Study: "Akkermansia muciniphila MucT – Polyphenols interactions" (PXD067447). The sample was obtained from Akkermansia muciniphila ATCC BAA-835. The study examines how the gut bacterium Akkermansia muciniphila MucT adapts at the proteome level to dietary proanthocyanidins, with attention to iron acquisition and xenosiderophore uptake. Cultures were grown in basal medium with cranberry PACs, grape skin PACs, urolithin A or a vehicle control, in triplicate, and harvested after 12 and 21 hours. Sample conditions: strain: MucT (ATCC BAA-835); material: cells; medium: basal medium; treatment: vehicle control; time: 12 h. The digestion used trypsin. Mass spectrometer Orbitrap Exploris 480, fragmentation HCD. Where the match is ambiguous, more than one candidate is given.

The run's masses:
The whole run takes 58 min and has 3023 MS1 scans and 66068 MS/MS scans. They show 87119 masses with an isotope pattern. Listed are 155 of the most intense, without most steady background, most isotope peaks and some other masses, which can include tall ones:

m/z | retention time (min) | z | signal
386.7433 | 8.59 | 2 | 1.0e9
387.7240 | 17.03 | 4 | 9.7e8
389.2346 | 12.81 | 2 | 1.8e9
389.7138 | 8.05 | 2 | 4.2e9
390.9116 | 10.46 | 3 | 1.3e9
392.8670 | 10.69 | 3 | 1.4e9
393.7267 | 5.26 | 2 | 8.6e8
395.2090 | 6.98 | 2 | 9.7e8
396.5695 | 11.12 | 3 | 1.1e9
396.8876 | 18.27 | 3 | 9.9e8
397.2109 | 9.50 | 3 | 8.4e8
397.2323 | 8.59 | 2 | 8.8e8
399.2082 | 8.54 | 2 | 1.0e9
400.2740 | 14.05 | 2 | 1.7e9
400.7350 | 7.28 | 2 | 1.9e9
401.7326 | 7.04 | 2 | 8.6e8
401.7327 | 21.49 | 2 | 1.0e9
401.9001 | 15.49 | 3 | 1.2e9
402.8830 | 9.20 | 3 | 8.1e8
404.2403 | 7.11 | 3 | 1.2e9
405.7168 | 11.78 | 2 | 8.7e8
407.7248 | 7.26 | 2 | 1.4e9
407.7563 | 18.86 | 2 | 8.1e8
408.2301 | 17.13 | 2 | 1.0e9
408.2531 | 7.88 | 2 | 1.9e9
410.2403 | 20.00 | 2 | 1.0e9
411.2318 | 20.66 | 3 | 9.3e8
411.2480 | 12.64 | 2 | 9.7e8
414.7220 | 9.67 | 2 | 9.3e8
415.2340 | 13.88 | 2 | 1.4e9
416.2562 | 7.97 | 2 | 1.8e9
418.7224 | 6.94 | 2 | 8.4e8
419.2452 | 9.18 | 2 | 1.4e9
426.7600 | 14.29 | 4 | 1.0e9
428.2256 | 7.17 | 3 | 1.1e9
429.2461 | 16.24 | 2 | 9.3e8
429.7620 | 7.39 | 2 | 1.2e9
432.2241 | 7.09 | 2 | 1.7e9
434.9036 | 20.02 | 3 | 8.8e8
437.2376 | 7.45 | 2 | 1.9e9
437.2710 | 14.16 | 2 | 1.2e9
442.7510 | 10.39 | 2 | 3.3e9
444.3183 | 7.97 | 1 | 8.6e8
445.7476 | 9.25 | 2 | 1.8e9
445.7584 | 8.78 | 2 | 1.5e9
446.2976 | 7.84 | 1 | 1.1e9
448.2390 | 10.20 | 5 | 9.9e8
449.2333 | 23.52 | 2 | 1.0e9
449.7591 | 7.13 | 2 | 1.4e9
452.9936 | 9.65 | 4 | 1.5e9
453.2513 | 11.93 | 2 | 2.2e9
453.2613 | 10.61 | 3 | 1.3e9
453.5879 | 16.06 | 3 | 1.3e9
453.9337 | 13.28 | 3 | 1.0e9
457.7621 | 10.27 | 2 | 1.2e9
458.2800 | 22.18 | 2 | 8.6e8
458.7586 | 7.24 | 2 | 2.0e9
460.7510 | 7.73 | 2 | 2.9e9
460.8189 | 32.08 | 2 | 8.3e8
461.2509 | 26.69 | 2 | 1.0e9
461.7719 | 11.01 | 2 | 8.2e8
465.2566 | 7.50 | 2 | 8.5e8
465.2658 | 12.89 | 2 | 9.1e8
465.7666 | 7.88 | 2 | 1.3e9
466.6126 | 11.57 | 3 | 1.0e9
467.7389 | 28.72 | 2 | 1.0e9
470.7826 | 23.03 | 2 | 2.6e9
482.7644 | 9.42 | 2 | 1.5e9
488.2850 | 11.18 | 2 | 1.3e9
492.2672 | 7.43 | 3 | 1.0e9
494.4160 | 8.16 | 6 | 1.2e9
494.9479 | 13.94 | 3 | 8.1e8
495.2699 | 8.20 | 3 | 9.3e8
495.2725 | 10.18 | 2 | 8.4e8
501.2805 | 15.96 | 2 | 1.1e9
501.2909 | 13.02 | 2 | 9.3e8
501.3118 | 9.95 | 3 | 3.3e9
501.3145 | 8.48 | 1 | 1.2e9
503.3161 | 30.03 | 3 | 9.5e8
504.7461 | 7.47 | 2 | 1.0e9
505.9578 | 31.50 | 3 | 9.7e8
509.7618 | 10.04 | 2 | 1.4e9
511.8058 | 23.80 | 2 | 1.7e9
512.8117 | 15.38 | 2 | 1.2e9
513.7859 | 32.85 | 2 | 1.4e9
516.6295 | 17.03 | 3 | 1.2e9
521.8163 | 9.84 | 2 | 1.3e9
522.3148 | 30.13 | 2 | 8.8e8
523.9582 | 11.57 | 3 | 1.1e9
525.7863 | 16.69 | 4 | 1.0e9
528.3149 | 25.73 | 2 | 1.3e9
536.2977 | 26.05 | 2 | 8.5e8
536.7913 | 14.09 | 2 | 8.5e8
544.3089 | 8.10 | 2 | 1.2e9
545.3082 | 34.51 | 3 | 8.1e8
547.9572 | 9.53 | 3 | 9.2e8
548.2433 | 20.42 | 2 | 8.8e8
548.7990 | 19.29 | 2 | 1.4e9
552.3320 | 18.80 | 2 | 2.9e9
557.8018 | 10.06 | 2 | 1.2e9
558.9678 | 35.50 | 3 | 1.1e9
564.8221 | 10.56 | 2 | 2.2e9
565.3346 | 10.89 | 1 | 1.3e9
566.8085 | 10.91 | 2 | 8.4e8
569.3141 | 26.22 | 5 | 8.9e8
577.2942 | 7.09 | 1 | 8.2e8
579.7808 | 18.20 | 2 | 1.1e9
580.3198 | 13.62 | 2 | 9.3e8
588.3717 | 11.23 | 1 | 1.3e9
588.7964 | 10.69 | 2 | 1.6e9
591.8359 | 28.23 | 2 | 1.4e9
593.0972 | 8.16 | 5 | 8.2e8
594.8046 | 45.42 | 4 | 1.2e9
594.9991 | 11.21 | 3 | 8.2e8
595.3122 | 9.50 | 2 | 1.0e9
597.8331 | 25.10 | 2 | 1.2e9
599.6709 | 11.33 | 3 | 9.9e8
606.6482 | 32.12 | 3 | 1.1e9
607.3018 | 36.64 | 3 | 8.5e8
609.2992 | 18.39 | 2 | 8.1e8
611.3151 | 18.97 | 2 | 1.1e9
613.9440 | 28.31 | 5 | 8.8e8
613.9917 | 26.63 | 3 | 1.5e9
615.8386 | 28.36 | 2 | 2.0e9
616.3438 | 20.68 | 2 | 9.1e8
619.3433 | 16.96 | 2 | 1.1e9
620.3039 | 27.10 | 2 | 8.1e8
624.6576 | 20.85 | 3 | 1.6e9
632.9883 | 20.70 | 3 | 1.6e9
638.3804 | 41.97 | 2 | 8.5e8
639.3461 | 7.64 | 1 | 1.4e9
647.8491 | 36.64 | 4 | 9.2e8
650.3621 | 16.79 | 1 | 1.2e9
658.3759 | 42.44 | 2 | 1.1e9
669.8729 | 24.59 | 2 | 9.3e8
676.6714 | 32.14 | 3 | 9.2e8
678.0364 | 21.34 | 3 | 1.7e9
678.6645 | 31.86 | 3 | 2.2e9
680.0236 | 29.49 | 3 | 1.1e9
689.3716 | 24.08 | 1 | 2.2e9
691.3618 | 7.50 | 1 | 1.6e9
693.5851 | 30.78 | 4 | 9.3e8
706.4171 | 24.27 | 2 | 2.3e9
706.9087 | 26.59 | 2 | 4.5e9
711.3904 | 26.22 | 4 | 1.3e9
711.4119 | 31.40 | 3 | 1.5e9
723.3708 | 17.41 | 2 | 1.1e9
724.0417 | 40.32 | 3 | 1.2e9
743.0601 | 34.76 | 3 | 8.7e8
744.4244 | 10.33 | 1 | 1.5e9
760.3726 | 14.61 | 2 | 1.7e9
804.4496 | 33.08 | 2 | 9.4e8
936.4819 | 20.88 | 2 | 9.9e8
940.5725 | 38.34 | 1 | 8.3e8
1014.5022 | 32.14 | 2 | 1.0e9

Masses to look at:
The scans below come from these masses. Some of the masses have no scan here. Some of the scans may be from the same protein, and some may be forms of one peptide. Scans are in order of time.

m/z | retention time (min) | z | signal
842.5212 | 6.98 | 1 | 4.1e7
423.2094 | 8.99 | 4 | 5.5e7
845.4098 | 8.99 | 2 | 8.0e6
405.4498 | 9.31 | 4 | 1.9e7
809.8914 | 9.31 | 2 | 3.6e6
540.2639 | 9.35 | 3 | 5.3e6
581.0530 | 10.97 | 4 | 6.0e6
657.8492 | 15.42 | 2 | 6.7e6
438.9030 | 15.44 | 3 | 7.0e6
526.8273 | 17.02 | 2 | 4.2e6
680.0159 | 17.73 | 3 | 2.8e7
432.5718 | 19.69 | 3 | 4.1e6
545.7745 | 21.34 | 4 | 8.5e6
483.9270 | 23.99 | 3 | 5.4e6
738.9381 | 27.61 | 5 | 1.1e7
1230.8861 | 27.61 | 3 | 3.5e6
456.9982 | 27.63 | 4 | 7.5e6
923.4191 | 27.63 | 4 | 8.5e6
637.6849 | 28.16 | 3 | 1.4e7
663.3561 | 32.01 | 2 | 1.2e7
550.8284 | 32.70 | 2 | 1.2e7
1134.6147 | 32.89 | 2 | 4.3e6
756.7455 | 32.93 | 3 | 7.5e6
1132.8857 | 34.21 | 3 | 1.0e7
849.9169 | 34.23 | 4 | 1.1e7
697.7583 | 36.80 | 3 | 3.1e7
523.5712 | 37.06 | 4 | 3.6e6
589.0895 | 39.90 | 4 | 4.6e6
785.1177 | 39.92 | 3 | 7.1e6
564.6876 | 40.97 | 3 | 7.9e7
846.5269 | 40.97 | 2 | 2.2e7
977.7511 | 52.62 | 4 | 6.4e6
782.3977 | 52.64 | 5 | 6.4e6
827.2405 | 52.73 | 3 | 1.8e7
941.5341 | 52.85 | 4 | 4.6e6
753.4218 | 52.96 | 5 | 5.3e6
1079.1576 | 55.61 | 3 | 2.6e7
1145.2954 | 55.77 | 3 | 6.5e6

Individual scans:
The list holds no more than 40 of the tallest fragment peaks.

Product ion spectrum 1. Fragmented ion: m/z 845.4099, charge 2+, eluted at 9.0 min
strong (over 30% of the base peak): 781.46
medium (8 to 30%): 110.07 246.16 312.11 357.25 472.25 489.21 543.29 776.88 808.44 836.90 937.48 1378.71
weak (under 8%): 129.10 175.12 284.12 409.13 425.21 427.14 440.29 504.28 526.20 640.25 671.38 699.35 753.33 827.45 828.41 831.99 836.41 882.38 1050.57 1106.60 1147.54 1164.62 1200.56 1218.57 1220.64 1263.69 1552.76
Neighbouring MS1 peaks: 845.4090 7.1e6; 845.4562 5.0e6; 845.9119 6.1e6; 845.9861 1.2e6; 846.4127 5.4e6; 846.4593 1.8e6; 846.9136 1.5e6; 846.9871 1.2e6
Annotation:
175.12 → y1
246.16 → y2
472.25 → y4
543.29 → y5
671.38 → y6
808.44 → y7
937.48 → y8
1050.57 → y9
1164.62 → y10
1263.69 → y11
1378.71 → y12
1552.76 → y13
776.88 → y13^2
312.11 → b2
427.14 → b3
526.20 → b4
640.25 → b5
753.33 → b6
882.38 → b7
1147.54 → b9
1218.57 → b10
409.13 → b3-18
1200.56 → b10-18
284.12 → a2
836.41 → parent-18^2
836.90 → parent-17^2
110.07 → imm. H
Rank 1: HC[Propionamide]DVNIEHKAPEAR
How sure: strong
Other candidates: none close
Protein: Iron-sulfur cluster carrier protein (Amuc_2037, B2UP76)

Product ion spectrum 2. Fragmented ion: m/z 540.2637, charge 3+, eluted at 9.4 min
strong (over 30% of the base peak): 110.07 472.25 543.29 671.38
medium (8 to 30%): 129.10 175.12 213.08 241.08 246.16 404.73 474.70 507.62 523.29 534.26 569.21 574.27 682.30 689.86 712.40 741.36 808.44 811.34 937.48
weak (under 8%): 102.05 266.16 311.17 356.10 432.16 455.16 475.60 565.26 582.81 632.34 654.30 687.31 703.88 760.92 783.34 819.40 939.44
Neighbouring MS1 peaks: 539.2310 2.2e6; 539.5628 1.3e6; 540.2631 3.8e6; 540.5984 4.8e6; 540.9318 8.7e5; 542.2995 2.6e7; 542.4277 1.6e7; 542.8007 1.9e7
Relative to scan 1, the neutral mass is about 71.04 Da lighter. Recurring here: scan 1's y1, y2, y4, y5, y6, y7 and y8. Shifted by that mass: that scan's b2 to 241.08, b3 to 356.10, b5 to 569.21, b6 to 682.30, b7 to 811.34.
Annotation:
175.12 → y1
246.16 → y2
472.25 → y4
543.29 → y5
671.38 → y6
808.44 → y7
404.73 → y7^2
937.48 → y8
582.81 → y10^2
632.34 → y11^2
689.86 → y12^2
741.36 → y13^2
241.08 → b2
356.10 → b3
569.21 → b5
682.30 → b6
811.34 → b7
474.70 → b8^2
574.27 → b10^2
687.31 → b12^2
565.26 → b10-18^2
213.08 → a2
783.34 → a7
534.26 → parent-18^3
266.16 → internal-HK
432.16 → internal-CDVN
102.05 → imm. E
110.07 → imm. H
Rank 1: HCDVNIEHKAPEAR
How sure: very strong
Other candidates: none close
Protein: Iron-sulfur cluster carrier protein (Amuc_2037, B2UP76)

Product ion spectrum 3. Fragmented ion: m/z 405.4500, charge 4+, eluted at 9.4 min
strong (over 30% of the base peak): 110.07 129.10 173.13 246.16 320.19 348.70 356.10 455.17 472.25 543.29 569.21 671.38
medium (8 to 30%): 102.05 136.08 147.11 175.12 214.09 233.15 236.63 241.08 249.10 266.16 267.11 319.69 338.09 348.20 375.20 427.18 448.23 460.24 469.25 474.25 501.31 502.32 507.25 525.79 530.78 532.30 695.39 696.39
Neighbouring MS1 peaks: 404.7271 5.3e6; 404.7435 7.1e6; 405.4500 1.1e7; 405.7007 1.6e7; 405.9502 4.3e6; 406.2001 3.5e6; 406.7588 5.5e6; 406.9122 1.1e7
Same neutral mass as scan 2, at another charge and at about the same time. The peaks in common include that scan's b2, b3, b5, y1, y2, y4, y5 and y6.
Annotation:
175.12 → y1
246.16 → y2
375.20 → y3
472.25 → y4
236.63 → y4^2
543.29 → y5
671.38 → y6
469.25 → y8^2
525.79 → y9^2
460.24 → y12^3
241.08 → b2
356.10 → b3
455.17 → b4
569.21 → b5
338.09 → b3-18
427.18 → a4
249.10 → internal-EH-18
266.16 → internal-HK
267.11 → internal-EH
102.05 → imm. E
110.07 → imm. H
Rank 1: HCDVNIEHKAPEAR
How sure: very strong
Other candidates: none close
Protein: Iron-sulfur cluster carrier protein (Amuc_2037, B2UP76)

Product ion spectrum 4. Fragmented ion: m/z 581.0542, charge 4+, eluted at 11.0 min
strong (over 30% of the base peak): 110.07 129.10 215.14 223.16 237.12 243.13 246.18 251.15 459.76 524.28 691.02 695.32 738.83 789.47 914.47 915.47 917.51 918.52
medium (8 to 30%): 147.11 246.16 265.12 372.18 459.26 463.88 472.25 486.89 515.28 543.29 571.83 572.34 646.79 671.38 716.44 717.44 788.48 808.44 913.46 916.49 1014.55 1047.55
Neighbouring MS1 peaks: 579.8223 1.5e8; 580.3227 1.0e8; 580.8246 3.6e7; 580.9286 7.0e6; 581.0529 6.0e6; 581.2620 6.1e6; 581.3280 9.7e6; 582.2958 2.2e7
Annotation:
246.16 → y2
472.25 → y4
543.29 → y5
671.38 → y6
808.44 → y7
691.02 → y18^3
251.15 → b2
916.49 → b16-18^2
223.16 → a2
110.07 → imm. H
Rank 1: HLPGVKHC[Propionamide]DVNIEHKAPEAR
How sure: very weak
Other candidates: none close
Protein: Iron-sulfur cluster carrier protein (Amuc_2037, B2UP76), if the peptide is right

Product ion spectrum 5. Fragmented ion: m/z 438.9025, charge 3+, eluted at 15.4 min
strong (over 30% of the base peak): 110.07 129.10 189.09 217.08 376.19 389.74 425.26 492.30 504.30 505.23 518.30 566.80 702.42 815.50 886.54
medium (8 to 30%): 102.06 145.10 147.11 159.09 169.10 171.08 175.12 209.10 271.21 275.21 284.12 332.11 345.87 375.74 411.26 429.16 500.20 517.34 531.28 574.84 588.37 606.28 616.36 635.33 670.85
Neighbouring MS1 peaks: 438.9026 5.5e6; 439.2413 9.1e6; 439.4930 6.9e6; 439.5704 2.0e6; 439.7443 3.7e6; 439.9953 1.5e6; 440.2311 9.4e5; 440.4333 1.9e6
Annotation:
147.11 → y1
275.21 → y2
517.34 → y4
588.37 → y5
702.42 → y6
815.50 → y7
886.54 → y8
492.30 → y9^2
217.08 → b2
332.11 → b3
429.16 → b4
500.20 → b5
129.10 → y1-18
189.09 → a2
284.12 → internal-DPA
102.06 → imm. E
Rank 1: TDDPALNAELKK
How sure: very strong
Other candidates: none close
Protein: Peptidase U32 (CXT95_11595, A0AAX0WII0)

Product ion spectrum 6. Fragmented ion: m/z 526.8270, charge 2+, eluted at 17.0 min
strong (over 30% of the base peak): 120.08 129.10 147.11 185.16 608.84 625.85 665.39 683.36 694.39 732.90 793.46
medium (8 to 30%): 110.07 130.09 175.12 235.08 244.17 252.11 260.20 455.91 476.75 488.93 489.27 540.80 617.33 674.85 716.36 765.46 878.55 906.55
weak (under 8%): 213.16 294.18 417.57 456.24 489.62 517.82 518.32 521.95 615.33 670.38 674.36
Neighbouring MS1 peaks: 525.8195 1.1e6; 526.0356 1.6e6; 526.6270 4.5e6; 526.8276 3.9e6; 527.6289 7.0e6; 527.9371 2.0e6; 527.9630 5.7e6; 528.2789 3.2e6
Annotation:
147.11 → y1
260.20 → y2
694.39 → b6
793.46 → b7
906.55 → b8
129.10 → y1-18
130.09 → y1-17
765.46 → a7
878.55 → a8
517.82 → parent-18^2
518.32 → parent-17^2
Rank 1: RPLTPEVLK
How sure: strong
Other candidates: none close
Protein: Peptidase U32 (CXT95_11595, A0AAX0WII0)

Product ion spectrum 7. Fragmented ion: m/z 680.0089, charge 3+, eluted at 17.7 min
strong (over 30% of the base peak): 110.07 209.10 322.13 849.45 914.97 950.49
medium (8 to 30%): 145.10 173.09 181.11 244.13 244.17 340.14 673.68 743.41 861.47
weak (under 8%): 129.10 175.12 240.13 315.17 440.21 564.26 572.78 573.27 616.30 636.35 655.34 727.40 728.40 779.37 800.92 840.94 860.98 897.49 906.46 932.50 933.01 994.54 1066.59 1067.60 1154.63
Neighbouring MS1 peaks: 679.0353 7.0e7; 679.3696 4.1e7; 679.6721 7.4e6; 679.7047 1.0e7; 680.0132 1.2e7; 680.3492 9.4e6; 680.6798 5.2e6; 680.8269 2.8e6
Annotation:
175.12 → y1
564.26 → y10^2
636.35 → b12^2
728.40 → b14^2
Rank 1: QQLGRLGGTGFRLASCDCR
How sure: weak
Other candidates: none close
Protein: Peptidase U32 (CXT95_11595, A0AAX0WII0), if the peptide is right

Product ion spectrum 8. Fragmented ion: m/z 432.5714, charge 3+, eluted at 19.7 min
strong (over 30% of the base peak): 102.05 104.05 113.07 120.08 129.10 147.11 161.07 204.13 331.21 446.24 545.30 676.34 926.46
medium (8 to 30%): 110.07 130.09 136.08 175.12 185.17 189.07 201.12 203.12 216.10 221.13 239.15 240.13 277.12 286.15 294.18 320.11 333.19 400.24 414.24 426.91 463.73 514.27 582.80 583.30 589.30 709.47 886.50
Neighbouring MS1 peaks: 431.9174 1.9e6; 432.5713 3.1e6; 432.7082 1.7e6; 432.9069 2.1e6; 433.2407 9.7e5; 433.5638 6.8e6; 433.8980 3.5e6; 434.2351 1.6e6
Annotation:
147.11 → y1
294.18 → y2
514.27 → y4
926.46 → y8
463.73 → y8^2
129.10 → y1-18
130.09 → y1-17
583.30 → y10-17^2
102.05 → imm. E
120.08 → imm. F
136.08 → imm. Y
Rank 1: IQKPSEVGYFK
How sure: strong
Other candidates: none close
Protein: Peptidase U32 (CXT95_11595, A0AAX0WII0)
Likely co-fragmented peptide: GMMVDVGR [z=2] - y1 175.12, b2 189.07, b3 320.11, y3 331.21, y4 446.24, y5 545.30, y6 676.34

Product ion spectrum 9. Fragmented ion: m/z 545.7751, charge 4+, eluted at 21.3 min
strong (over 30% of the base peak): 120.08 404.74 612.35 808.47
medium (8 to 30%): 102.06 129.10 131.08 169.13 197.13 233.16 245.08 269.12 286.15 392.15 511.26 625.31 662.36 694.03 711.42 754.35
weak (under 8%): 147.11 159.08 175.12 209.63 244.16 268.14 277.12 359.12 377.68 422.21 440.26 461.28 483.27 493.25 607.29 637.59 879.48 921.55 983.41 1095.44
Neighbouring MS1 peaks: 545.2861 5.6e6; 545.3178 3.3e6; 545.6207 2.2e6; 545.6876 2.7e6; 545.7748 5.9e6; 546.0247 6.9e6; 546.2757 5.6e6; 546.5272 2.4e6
Annotation:
147.11 → y1
612.35 → y6
711.42 → y7
808.47 → y8
404.74 → y8^2
921.55 → y9
461.28 → y9^2
286.15 → b2
511.26 → b5
625.31 → b6
754.35 → b7
377.68 → b7^2
983.41 → b9
129.10 → y1-18
268.14 → b2-18
269.12 → b2-17
422.21 → b4-18
493.25 → b5-18
607.29 → b6-18
1095.44 → b10-17
102.06 → a1
169.13 → internal-PV-28
197.13 → internal-PV
245.08 → internal-DE
277.12 → internal-EF
359.12 → internal-END
392.15 → internal-DEF
120.08 → imm. F
Rank 1: ERPGANENDEFIPVTAHGVK
How sure: weak
Other candidates: ERPGANENDEFLPVTAHGVK (weak)
Protein: Iron-sulfur cluster carrier protein (Amuc_2037, B2UP76)

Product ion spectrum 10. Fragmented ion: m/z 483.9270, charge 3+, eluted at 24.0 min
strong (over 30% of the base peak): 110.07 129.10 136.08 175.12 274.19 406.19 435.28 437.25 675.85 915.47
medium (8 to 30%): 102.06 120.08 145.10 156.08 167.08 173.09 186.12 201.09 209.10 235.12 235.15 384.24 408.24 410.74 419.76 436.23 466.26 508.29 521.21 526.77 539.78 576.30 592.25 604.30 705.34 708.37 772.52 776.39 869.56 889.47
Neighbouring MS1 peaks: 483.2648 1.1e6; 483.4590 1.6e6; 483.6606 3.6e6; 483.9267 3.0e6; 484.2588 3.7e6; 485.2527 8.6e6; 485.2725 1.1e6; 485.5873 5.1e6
Annotation:
175.12 → y1
406.19 → y4
592.25 → y6
705.34 → y7
915.47 → y9
526.77 → y10^2
675.85 → y13^2
129.10 → a2
235.12 → internal-HP
436.23 → internal-GQLH
110.07 → imm. H
Rank 1: VGQLHPLLADAGCR
How sure: very strong
Other candidates: none close
Protein: Peptidase U32 (CXT95_11595, A0AAX0WII0)

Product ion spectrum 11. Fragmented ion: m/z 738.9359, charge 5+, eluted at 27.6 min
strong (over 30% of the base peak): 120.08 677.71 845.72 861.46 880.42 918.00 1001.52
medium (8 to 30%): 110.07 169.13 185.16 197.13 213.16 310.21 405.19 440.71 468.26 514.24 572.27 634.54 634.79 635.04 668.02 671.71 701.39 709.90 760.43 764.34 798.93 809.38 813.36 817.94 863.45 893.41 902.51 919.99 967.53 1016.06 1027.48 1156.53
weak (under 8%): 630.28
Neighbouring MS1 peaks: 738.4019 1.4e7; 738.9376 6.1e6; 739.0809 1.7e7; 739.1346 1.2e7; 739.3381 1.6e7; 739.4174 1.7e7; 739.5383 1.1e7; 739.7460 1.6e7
Annotation:
572.27 → y5
893.41 → y8
764.34 → y21^3
813.36 → y22^3
845.72 → y23^3
468.26 → b4
809.38 → b7
405.19 → b7^2
880.42 → b8
440.71 → b8^2
1027.48 → b9
514.24 → b9^2
1156.53 → b10
110.07 → imm. H
120.08 → imm. F
Rank 1: RPVDPEDAFEPFGWEKNNDSHSAATPSHSISHE
How sure: strong
Other candidates: none close
Protein: Amino acid permease-associated region (Amuc_0037, B2UL95)

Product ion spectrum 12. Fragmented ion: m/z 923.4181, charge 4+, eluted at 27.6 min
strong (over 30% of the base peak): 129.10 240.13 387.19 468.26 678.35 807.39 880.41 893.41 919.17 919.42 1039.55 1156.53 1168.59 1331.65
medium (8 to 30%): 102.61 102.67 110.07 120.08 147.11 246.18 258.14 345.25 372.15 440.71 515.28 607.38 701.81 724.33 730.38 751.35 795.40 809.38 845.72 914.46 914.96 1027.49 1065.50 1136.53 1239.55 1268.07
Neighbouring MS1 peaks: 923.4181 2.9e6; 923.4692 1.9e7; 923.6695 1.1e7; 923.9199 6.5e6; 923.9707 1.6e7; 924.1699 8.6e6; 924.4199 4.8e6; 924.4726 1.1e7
Same neutral mass as scan 11, at another charge and at about the same time. Shared peaks include that scan's b4, b7, b8, b8^2, b9, b10, y8 and y23^3.
Annotation:
372.15 → y3
893.41 → y8
1065.50 → y10
1136.53 → y11
724.33 → y14^2
1268.07 → y23^2
845.72 → y23^3
468.26 → b4
809.38 → b7
880.41 → b8
440.71 → b8^2
1027.49 → b9
1156.53 → b10
919.17 → parent-17^4
110.07 → imm. H
120.08 → imm. F
919.42 → parent-17^4 13C
Rank 1: RPVDPEDAFEPFGWEKNNDSHSAATPSHSISHE
How sure: strong
Other candidates: none close
Protein: Amino acid permease-associated region (Amuc_0037, B2UL95)
Likely co-fragmented peptide: GSLEKYEPYGDYVVVK [z=2] - y1 147.11, y2 246.18, b3 258.14, y3 345.25, b4 387.19, b5 515.28, y5 607.38, b6 678.35, b7 807.39, y9 1039.55, y10 1168.59, b11 1239.55, y11 1331.65

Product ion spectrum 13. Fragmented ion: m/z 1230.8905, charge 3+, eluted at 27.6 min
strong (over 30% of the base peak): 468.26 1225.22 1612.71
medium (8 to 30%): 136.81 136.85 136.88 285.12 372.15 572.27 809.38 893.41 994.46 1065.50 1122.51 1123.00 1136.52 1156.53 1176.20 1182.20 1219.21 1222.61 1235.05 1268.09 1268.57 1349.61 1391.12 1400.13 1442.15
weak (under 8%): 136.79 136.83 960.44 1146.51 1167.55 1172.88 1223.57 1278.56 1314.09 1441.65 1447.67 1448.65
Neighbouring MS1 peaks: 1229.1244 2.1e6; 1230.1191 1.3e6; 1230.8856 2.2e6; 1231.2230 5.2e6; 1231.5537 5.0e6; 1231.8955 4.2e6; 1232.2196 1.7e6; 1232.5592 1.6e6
Same neutral mass as scan 12, in a different charge state and at about the same time. Shared peaks include scan 12's b4, b7, b10, y3, y8, y10 and y11.
Annotation:
285.12 → y2
372.15 → y3
572.27 → y5
893.41 → y8
994.46 → y9
1065.50 → y10
1136.52 → y11
1223.57 → y12
1447.67 → y14
1441.65 → y26^2
1146.51 → y31^3
468.26 → b4
809.38 → b7
1156.53 → b10
1122.51 → b19^2
1391.12 → b25-17^2
1225.22 → parent-17^3
1123.00 → b19^2 13C
1442.15 → y26^2 13C
Rank 1: RPVDPEDAFEPFGWEKNNDSHSAATPSHSISHE
How sure: strong
Other candidates: none close
Protein: Amino acid permease-associated region (Amuc_0037, B2UL95)

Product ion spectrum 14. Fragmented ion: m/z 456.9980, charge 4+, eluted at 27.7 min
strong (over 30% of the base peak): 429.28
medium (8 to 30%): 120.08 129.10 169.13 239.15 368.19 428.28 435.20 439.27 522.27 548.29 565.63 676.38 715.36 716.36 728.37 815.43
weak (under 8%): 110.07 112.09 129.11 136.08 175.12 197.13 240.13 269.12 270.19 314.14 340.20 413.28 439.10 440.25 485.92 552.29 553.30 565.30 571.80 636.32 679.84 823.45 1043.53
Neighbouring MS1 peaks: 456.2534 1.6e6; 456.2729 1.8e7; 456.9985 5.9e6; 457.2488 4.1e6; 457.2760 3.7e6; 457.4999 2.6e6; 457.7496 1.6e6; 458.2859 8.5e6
Compared with scan 8, the neutral mass is about 529.27 Da heavier. Shifted by that mass, divided by the ion's charge: scan 8's y1 to 676.38 (y5 here), y2 to 823.45 (y6 here), y4 to 1043.53 (y8 here), y8^2 to 728.37 (y12^2 here).
Annotation:
175.12 → y1
435.20 → y3
548.29 → y4
676.38 → y5
823.45 → y6
1043.53 → y8
522.27 → y8^2
571.80 → y9^2
636.32 → y10^2
679.84 → y11^2
728.37 → y12^2
485.92 → y12^3
314.14 → internal-PSE
112.09 → imm. R-17
120.08 → imm. F
129.11 → imm. R
136.08 → imm. Y
Rank 1: IQKPSEVGYFKLMER
How sure: very strong
Other candidates: none close
Protein: Peptidase U32 (CXT95_11595, A0AAX0WII0)

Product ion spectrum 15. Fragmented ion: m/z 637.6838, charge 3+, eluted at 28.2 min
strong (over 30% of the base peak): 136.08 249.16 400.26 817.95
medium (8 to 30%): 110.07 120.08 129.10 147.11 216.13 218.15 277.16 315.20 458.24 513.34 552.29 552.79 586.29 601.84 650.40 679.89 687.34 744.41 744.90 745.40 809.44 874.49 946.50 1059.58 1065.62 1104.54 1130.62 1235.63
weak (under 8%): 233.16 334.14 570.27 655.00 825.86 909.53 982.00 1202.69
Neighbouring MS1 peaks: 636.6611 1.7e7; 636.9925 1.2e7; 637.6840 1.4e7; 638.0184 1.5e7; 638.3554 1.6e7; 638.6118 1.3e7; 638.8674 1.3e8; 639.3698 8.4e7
Annotation:
147.11 → y1
400.26 → y4
513.34 → y5
650.40 → y6
909.53 → y8
1065.62 → y10
1202.69 → y11
601.84 → y11^2
679.89 → y13^2
744.41 → y14^2
817.95 → y15^2
874.49 → y16^2
277.16 → b2
129.10 → y1-18
249.16 → a2
334.14 → internal-FEG
110.07 → imm. H
120.08 → imm. F
136.08 → imm. Y
Rank 1: YIFEGVHGVMKHLPGVK
How sure: very strong
Other candidates: none close
Protein: Iron-sulfur cluster carrier protein (Amuc_2037, B2UP76)
Likely co-fragmented peptide: SKVPLKDELAKGEIIELTGAPEGR [z=4] - b2 216.13, b3 315.20, y4 458.24, y6 586.29, y7 687.34

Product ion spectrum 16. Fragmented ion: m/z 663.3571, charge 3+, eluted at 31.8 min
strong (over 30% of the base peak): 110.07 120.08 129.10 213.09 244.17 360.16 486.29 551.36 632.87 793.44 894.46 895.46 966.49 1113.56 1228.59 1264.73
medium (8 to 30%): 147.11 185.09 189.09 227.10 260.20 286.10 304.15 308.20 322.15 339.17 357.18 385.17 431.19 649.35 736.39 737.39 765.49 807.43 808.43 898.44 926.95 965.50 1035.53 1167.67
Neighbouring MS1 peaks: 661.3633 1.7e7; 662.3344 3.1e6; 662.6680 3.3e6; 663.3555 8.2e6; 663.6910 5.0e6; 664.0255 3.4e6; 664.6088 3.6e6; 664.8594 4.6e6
Annotation:
147.11 → y1
244.17 → y2
551.36 → y5
765.49 → y7
1167.67 → y11
1264.73 → y12
632.87 → y12^2
793.44 → y15^2
129.10 → y1-18
286.10 → b3-18
385.17 → b4-18
189.09 → a2
308.20 → internal-LPP
322.15 → internal-PSH
110.07 → imm. H
120.08 → imm. F
Rank 1: ESSVPSHPPASFTLPPLPK
How sure: strong
Other candidates: none close
Protein: Peptidase U32 (CXT95_11595, A0AAX0WII0)

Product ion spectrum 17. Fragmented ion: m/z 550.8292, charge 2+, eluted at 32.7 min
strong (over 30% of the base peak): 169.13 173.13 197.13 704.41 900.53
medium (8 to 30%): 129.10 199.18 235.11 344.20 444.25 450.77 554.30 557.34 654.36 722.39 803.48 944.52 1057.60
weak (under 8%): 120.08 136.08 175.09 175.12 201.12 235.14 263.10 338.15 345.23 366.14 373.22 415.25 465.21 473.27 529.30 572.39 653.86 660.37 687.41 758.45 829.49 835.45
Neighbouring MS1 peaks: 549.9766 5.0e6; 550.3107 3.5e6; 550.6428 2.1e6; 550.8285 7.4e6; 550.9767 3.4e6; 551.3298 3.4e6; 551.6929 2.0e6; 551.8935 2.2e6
Annotation:
175.12 → y1
373.22 → y3
557.34 → y5
704.41 → y6
803.48 → y7
900.53 → y8
450.77 → y8^2
201.12 → b2
344.20 → y6-17^2
173.13 → a2
169.13 → internal-PV-28
197.13 → internal-PV
120.08 → imm. F
Rank 1: SIPVFLATPR
How sure: very strong
Other candidates: none close
Protein: Peptidase U32 (CXT95_11595, A0AAX0WII0)

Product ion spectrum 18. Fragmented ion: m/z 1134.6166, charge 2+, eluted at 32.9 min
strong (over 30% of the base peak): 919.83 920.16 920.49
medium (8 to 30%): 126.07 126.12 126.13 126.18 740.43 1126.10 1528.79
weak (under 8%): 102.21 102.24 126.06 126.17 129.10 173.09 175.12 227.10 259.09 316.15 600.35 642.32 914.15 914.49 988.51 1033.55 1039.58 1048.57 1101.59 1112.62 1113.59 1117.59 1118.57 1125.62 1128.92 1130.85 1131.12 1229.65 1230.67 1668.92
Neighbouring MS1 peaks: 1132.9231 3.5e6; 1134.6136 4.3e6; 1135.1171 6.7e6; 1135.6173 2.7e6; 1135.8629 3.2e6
Annotation:
173.09 → y2
600.35 → y6
988.51 → y10
1101.59 → y11
1229.65 → y12
1528.79 → y15
740.43 → b6
1039.58 → b9
1048.57 → b19^2
1125.62 → parent-18^2
1126.10 → parent-17^2
Rank 1: LIRELDVAEQLGTTEGTLRPG
How sure: strong
Other candidates: none close
Protein: Peptidase U32 (CXT95_11595, A0AAX0WII0)

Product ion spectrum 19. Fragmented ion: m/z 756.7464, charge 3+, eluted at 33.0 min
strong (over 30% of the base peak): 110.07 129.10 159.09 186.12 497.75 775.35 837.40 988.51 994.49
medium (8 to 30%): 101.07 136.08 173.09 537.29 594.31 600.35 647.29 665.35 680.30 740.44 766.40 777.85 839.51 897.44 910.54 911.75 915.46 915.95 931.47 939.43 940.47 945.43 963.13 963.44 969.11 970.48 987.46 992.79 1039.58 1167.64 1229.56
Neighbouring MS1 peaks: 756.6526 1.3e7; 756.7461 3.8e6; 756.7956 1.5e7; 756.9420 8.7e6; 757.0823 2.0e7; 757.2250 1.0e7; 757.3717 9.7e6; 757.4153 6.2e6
Same neutral mass as scan 18, in a different charge state and at about the same time. The peaks in common include that scan's b6, b9, y2, y6 and y10.
Annotation:
173.09 → y2
600.35 → y6
931.47 → y9
988.51 → y10
740.44 → b6
839.51 → b7
910.54 → b8
1039.58 → b9
1167.64 → b10
970.48 → y10-18
101.07 → imm. Q
Rank 1: LIRELDVAEQLGTTEGTLRPG
How sure: strong
Other candidates: none close
Protein: Peptidase U32 (CXT95_11595, A0AAX0WII0)

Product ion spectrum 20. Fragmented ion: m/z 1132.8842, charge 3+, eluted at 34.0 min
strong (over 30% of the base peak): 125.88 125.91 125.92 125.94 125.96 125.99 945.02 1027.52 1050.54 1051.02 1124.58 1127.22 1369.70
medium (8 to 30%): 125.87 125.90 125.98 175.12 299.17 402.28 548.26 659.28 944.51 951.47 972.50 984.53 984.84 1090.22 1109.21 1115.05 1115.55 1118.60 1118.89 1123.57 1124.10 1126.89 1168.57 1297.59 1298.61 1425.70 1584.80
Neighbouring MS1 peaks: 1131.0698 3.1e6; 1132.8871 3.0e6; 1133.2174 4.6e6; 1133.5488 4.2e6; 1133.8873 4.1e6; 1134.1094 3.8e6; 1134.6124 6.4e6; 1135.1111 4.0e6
Annotation:
175.12 → y1
548.26 → y4
1050.54 → y19^2
1115.05 → y20^2
1369.70 → y25^2
659.28 → b7
1168.57 → b12
1297.59 → b13
1051.02 → b22-18^2
1126.89 → parent-18^3
1127.22 → parent-17^3
299.17 → internal-QVA
1115.55 → y20^2 13C
Rank 1: SGGDEGRPVALEEPGQNPVSAAFRQVAEQC[Propionamide]AR
How sure: very weak
Other candidates: none close
Protein: Iron-sulfur cluster carrier protein (Amuc_2037, B2UP76), if the peptide is right

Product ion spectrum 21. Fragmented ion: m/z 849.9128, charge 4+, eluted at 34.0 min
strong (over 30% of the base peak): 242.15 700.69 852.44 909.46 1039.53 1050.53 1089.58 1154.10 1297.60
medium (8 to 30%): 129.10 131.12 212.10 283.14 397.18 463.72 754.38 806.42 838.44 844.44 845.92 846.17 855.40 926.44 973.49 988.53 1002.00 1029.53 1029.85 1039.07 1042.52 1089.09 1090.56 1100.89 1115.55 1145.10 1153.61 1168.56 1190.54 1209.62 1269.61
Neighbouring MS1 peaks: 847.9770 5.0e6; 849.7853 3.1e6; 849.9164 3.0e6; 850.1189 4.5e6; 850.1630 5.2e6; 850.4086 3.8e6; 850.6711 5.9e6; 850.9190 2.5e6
Annotation:
754.38 → y13^2
852.44 → y15^2
909.46 → y16^2
973.49 → y17^2
1002.00 → y18^2
1050.53 → y19^2
700.69 → y19^3
855.40 → b9
926.44 → b10
463.72 → b10^2
1168.56 → b12
1297.60 → b13
1269.61 → a13
212.10 → internal-NP
283.14 → internal-PGQ
397.18 → internal-PGQN
Rank 1: SGGDEGRPVALEEPGQNPVSAAFRQVAEQC[Propionamide]AR
How sure: very weak
Other candidates: none close
Protein: Iron-sulfur cluster carrier protein (Amuc_2037, B2UP76), if the peptide is right

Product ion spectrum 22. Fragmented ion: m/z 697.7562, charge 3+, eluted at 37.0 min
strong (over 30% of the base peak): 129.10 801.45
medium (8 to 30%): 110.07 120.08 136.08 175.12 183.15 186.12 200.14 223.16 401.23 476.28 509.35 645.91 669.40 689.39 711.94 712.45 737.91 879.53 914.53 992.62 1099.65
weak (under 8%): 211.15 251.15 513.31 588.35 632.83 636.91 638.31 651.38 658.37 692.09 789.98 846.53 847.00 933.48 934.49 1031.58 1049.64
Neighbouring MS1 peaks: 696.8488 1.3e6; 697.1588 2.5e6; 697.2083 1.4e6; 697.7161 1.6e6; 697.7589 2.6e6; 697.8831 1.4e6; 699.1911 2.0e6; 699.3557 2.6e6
Annotation:
175.12 → y1
476.28 → y4
801.45 → y7
401.23 → y7^2
914.53 → y8
1099.65 → y10
711.94 → y13^2
789.98 → y15^2
846.53 → y16^2
513.31 → b5
669.40 → b7
879.53 → b9
992.62 → b10
1049.64 → b11
645.91 → b13^2
651.38 → b7-18
636.91 → b13-18^2
692.09 → parent-17^3
183.15 → internal-PL-28
186.12 → internal-GK
200.14 → internal-AK
211.15 → internal-PL
509.35 → internal-PLLGK
Rank 1: EAAKLGVPLLGKIPLDISTR
How sure: very strong
Other candidates: none close
Protein: Iron-sulfur cluster carrier protein (Amuc_2037, B2UP76)

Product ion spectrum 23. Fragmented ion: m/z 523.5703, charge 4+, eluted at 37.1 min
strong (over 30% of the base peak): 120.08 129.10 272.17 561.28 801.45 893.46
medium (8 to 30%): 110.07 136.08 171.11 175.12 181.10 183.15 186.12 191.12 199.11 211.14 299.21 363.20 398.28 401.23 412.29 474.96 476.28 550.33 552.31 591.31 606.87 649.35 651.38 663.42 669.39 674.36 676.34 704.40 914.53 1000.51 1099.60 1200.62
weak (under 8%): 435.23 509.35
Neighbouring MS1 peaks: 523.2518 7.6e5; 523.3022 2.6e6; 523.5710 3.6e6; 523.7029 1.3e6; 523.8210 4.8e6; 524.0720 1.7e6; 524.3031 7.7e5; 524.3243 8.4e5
The same neutral mass as scan 22, at another charge and at about the same time. Shared peaks include that scan's b7, y1, y4, y7, y7^2 and y8.
Annotation:
175.12 → y1
363.20 → y3
476.28 → y4
591.31 → y5
704.40 → y6
801.45 → y7
401.23 → y7^2
914.53 → y8
550.33 → y10^2
606.87 → y11^2
663.42 → y12^2
474.96 → y13^3
669.39 → b7
552.31 → b6-18
651.38 → b7-18
299.21 → internal-KLG
398.28 → internal-KLGV
412.29 → internal-LLGK
509.35 → internal-PLLGK
Rank 1: EAAKLGVPLLGKIPLDISTR
How sure: very strong
Other candidates: none close
Protein: Iron-sulfur cluster carrier protein (Amuc_2037, B2UP76)

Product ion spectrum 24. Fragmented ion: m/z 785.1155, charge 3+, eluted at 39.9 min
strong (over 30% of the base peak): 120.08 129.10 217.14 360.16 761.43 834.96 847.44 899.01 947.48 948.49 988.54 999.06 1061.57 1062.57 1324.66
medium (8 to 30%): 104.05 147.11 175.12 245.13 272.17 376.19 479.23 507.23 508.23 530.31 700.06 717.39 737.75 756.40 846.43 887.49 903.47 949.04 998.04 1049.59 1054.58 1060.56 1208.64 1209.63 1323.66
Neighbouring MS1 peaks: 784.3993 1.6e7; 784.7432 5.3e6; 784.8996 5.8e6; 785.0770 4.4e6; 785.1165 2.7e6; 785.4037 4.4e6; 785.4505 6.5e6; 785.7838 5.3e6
Annotation:
147.11 → y1
761.43 → y14^2
834.96 → y15^2
899.01 → y16^2
999.06 → y18^2
1049.59 → y19^2
700.06 → y19^3
737.75 → y20^3
998.04 → b19^2
1054.58 → b20^2
129.10 → y1-18
887.49 → b17-17^2
120.08 → imm. F
Rank 1: AALTTVKFPGFSRDIVSFGLVK
How sure: strong
Other candidates: none close
Protein: Iron-sulfur cluster carrier protein (Amuc_2037, B2UP76)
Likely co-fragmented peptide: MIDFLTESADVVAR [z=2] - y1 175.12, b2 245.13, b3 360.16, b4 507.23, y7 717.39, y8 846.43, y9 947.48, y10 1060.56

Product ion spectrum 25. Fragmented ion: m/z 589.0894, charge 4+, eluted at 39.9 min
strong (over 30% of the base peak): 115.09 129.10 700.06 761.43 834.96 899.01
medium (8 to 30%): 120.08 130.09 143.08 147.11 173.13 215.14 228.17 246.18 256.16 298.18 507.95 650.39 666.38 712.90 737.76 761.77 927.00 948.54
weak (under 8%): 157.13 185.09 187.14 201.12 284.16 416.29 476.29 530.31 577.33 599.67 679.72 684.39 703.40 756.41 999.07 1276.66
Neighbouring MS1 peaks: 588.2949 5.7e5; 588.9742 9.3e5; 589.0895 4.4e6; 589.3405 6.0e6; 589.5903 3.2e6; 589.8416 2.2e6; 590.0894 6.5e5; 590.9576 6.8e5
The same neutral mass as scan 24, at another charge and at about the same time. Shared peaks include scan 24's y1, y14^2, y15^2, y16^2, y18^2, y19^3 and y20^3.
Annotation:
147.11 → y1
246.18 → y2
416.29 → y4
650.39 → y6
684.39 → y12^2
712.90 → y13^2
761.43 → y14^2
507.95 → y14^3
834.96 → y15^2
899.01 → y16^2
599.67 → y16^3
948.54 → y17^2
999.07 → y18^2
666.38 → y18^3
700.06 → y19^3
737.76 → y20^3
143.08 → b2
256.16 → b3
703.40 → b20^3
129.10 → y1-18
130.09 → y1-17
115.09 → a2
228.17 → a3
173.13 → internal-TV-28
187.14 → internal-LT-28
201.12 → internal-TV
215.14 → internal-LT
476.29 → internal-TVKF
120.08 → imm. F
Rank 1: AALTTVKFPGFSRDIVSFGLVK
How sure: very strong
Other candidates: none close
Protein: Iron-sulfur cluster carrier protein (Amuc_2037, B2UP76)

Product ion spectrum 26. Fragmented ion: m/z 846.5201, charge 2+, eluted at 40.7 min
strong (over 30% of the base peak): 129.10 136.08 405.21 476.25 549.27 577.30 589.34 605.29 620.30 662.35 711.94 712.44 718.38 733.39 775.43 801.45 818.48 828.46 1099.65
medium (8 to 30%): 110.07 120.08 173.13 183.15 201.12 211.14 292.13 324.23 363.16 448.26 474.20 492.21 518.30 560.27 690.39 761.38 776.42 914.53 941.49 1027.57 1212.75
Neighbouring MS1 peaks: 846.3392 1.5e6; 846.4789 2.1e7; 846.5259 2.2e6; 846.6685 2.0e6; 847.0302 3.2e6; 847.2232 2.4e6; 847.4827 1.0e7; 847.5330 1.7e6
Compared with scan 22, the neutral mass is about 399.22 Da lighter. The peaks in common include scan 22's y7, y8, y10 and y13^2.
Annotation:
801.45 → y7
914.53 → y8
1099.65 → y10
1212.75 → y11
711.94 → y13^2
712.44 → y13^2 13C
Rank 1: LGVPLLGKIPLDISTR
How sure: strong
Other candidates: none close
Protein: Iron-sulfur cluster carrier protein (Amuc_2037, B2UP76)

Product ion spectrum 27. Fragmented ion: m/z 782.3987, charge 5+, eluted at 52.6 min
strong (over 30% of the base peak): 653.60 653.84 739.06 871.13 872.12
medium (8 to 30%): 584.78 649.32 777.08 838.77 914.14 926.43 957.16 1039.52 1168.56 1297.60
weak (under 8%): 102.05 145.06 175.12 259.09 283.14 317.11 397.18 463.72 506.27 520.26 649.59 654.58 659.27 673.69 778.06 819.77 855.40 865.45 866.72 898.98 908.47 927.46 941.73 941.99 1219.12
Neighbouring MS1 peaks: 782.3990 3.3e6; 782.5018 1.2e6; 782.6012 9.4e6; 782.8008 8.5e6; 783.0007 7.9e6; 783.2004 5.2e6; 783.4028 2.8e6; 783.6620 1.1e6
Annotation:
175.12 → y1
673.69 → y18^3
739.06 → y20^3
777.08 → y21^3
819.77 → y22^3
838.77 → y23^3
871.13 → y24^3
914.14 → y25^3
957.16 → y26^3
145.06 → b2
317.11 → b4
659.27 → b7
855.40 → b9
926.43 → b10
463.72 → b10^2
1039.52 → b11
520.26 → b11^2
1168.56 → b12
584.78 → b12^2
1297.60 → b13
259.09 → internal-EE
283.14 → internal-PGQ
397.18 → internal-PGQN
102.05 → imm. E
Rank 1: SGGDEGRPVALEEPGQNPVSAAFRQVAEQCARVVLDR
How sure: strong
Other candidates: none close
Protein: Iron-sulfur cluster carrier protein (Amuc_2037, B2UP76)

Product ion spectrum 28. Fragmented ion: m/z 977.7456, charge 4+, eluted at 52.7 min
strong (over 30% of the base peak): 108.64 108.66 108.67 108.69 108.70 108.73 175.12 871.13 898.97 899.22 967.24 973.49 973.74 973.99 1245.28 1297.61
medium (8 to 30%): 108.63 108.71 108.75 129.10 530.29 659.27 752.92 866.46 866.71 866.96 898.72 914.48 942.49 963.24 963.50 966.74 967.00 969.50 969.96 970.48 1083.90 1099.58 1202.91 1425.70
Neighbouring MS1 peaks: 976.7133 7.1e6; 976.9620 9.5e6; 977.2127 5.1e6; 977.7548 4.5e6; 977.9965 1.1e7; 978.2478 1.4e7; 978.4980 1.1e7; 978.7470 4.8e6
Same neutral mass as scan 27, at another charge and at about the same time. The peaks in common include scan 27's b7, b13, y1 and y24^3.
Annotation:
175.12 → y1
530.29 → y9^2
871.13 → y24^3
1083.90 → y30^3
659.27 → b7
1297.61 → b13
1245.28 → b36^3
914.48 → y8-17
1099.58 → y20-17^2
973.49 → parent-17^4
973.74 → parent-17^4 13C
973.99 → parent-17^4 13C2
Rank 1: SGGDEGRPVALEEPGQNPVSAAFRQVAEQCARVVLDR
How sure: weak
Other candidates: none close
Protein: Iron-sulfur cluster carrier protein (Amuc_2037, B2UP76), if the peptide is right

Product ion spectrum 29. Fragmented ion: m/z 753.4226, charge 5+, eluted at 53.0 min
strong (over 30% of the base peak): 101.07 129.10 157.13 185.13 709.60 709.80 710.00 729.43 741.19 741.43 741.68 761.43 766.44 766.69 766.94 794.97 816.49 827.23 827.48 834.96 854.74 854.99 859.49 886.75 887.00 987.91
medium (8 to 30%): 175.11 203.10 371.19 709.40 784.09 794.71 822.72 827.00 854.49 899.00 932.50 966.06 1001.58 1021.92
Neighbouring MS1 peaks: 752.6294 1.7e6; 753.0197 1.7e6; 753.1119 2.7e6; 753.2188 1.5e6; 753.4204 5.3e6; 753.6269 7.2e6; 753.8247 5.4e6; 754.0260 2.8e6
Relative to scan 25, the neutral mass is about 1409.75 Da heavier. Shared peaks include scan 25's y14^2, y15^2 and y16^2.
Annotation:
761.43 → y14^2
834.96 → y15^2
899.00 → y16^2
987.91 → y27^3
203.10 → b2
129.10 → y1-18
175.11 → a2
101.07 → imm. Q
Rank 1: TTQQELTPELIRAALTTVKFPGFSRDIVSFGLVK
How sure: weak
Other candidates: none close
Protein: Iron-sulfur cluster carrier protein (Amuc_2037, B2UP76), if the peptide is right

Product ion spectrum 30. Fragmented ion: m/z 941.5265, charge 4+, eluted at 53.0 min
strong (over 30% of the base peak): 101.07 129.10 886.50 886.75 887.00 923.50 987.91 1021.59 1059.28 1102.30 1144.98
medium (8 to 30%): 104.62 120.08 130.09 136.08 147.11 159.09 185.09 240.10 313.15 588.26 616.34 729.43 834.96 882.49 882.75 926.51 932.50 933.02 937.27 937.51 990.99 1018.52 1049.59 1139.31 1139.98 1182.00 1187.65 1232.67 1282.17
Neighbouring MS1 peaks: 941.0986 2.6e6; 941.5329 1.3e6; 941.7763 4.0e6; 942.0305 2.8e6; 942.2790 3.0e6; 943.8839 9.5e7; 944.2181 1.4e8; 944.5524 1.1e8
Against scan 24, this peptide measures about 1409.75 Da heavier. Recurring here: scan 24's y1, y15^2 and y19^2.
Annotation:
147.11 → y1
834.96 → y15^2
1049.59 → y19^2
987.91 → y27^3
1021.59 → y28^3
1059.28 → y29^3
1102.30 → y30^3
1144.98 → y31^3
1187.65 → y32^3
588.26 → b5
129.10 → y1-18
130.09 → y1-17
185.09 → b2-18
313.15 → b3-18
937.27 → parent-17^4
101.07 → imm. Q
120.08 → imm. F
937.51 → parent-17^4 13C
Rank 1: TTQQELTPELIRAALTTVKFPGFSRDIVSFGLVK
How sure: strong
Other candidates: none close
Protein: Iron-sulfur cluster carrier protein (Amuc_2037, B2UP76)

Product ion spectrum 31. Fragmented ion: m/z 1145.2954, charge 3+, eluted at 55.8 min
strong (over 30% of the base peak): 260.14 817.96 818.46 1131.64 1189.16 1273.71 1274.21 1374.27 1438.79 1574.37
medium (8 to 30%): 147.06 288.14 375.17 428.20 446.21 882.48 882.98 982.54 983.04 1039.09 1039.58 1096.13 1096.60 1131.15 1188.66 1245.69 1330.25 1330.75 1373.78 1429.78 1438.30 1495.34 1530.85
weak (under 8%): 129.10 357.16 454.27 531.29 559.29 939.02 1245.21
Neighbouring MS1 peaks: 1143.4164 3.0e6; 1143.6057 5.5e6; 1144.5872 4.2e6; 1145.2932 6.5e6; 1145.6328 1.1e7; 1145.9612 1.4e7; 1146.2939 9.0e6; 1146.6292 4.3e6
Annotation: nothing assigned
Rank 1: not identified

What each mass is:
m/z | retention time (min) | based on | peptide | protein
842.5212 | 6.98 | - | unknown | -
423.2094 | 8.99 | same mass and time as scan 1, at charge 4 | HC[Propionamide]DVNIEHKAPEAR | Iron-sulfur cluster carrier protein (B2UP76)
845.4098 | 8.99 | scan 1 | HC[Propionamide]DVNIEHKAPEAR | Iron-sulfur cluster carrier protein (B2UP76)
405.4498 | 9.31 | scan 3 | HCDVNIEHKAPEAR | Iron-sulfur cluster carrier protein (B2UP76)
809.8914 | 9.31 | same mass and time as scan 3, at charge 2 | HCDVNIEHKAPEAR | Iron-sulfur cluster carrier protein (B2UP76)
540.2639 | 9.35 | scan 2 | HCDVNIEHKAPEAR | Iron-sulfur cluster carrier protein (B2UP76)
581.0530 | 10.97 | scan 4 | HLPGVKHC[Propionamide]DVNIEHKAPEAR (only a guess) | Iron-sulfur cluster carrier protein (B2UP76), if the peptide is right
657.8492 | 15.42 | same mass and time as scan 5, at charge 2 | TDDPALNAELKK | Peptidase U32 (A0AAX0WII0)
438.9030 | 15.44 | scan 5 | TDDPALNAELKK | Peptidase U32 (A0AAX0WII0)
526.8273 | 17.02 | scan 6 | RPLTPEVLK | Peptidase U32 (A0AAX0WII0)
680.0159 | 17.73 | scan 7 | QQLGRLGGTGFRLASCDCR (uncertain) | Peptidase U32 (A0AAX0WII0), if the peptide is right
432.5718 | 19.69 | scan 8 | IQKPSEVGYFK | Peptidase U32 (A0AAX0WII0)
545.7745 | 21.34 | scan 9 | ERPGANENDEFIPVTAHGVK (I or L uncertain) | Iron-sulfur cluster carrier protein (B2UP76)
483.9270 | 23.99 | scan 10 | VGQLHPLLADAGCR | Peptidase U32 (A0AAX0WII0)
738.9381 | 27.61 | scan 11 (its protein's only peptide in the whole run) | RPVDPEDAFEPFGWEKNNDSHSAATPSHSISHE | Amino acid permease-associated region (B2UL95) (rests on one peptide)
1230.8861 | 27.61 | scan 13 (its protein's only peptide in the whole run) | RPVDPEDAFEPFGWEKNNDSHSAATPSHSISHE | Amino acid permease-associated region (B2UL95) (rests on one peptide)
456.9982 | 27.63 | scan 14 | IQKPSEVGYFKLMER | Peptidase U32 (A0AAX0WII0)
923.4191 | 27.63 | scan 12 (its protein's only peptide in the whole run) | RPVDPEDAFEPFGWEKNNDSHSAATPSHSISHE | Amino acid permease-associated region (B2UL95) (rests on one peptide)
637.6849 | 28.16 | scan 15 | YIFEGVHGVMKHLPGVK | Iron-sulfur cluster carrier protein (B2UP76)
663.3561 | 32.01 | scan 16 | ESSVPSHPPASFTLPPLPK | Peptidase U32 (A0AAX0WII0)
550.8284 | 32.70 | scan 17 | SIPVFLATPR | Peptidase U32 (A0AAX0WII0)
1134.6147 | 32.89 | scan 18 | LIRELDVAEQLGTTEGTLRPG | Peptidase U32 (A0AAX0WII0)
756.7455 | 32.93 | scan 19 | LIRELDVAEQLGTTEGTLRPG | Peptidase U32 (A0AAX0WII0)
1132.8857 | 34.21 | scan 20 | SGGDEGRPVALEEPGQNPVSAAFRQVAEQC[Propionamide]AR (only a guess) | Iron-sulfur cluster carrier protein (B2UP76), if the peptide is right
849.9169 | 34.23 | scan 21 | SGGDEGRPVALEEPGQNPVSAAFRQVAEQC[Propionamide]AR (only a guess) | Iron-sulfur cluster carrier protein (B2UP76), if the peptide is right
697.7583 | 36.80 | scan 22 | EAAKLGVPLLGKIPLDISTR | Iron-sulfur cluster carrier protein (B2UP76)
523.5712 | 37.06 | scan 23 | EAAKLGVPLLGKIPLDISTR | Iron-sulfur cluster carrier protein (B2UP76)
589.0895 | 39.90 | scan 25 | AALTTVKFPGFSRDIVSFGLVK | Iron-sulfur cluster carrier protein (B2UP76)
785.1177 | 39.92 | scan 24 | AALTTVKFPGFSRDIVSFGLVK | Iron-sulfur cluster carrier protein (B2UP76)
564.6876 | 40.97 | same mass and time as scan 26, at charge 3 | LGVPLLGKIPLDISTR | Iron-sulfur cluster carrier protein (B2UP76)
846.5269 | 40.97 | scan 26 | LGVPLLGKIPLDISTR | Iron-sulfur cluster carrier protein (B2UP76)
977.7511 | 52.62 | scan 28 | SGGDEGRPVALEEPGQNPVSAAFRQVAEQCARVVLDR (uncertain) | Iron-sulfur cluster carrier protein (B2UP76), if the peptide is right
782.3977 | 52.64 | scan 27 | SGGDEGRPVALEEPGQNPVSAAFRQVAEQCARVVLDR | Iron-sulfur cluster carrier protein (B2UP76)
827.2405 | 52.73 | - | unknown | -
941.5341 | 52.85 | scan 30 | TTQQELTPELIRAALTTVKFPGFSRDIVSFGLVK | Iron-sulfur cluster carrier protein (B2UP76)
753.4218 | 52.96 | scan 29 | TTQQELTPELIRAALTTVKFPGFSRDIVSFGLVK (uncertain) | Iron-sulfur cluster carrier protein (B2UP76), if the peptide is right
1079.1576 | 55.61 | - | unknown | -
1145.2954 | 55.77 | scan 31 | unknown | -

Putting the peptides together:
- Scans 1, 2, 3, 9, 15, 22, 23, 24, 25, 26, 27 and 30: 8 peptides of Iron-sulfur cluster carrier protein (Amuc_2037, B2UP76). These scans cover residues 2-35, 61-91, 161-180 and 302-358 of its 358 residues. Scans 4, 20, 21, 28 and 29 may belong here too.
- Scans 5, 6, 8, 10, 14, 16, 17, 18 and 19: 8 peptides of Peptidase U32 (CXT95_11595, A0AAX0WII0). These scans cover residues 412-423, 470-478, 528-546, 601-625, 744-757 and 815-835 of its 835 residues. Scan 7 may belong here too.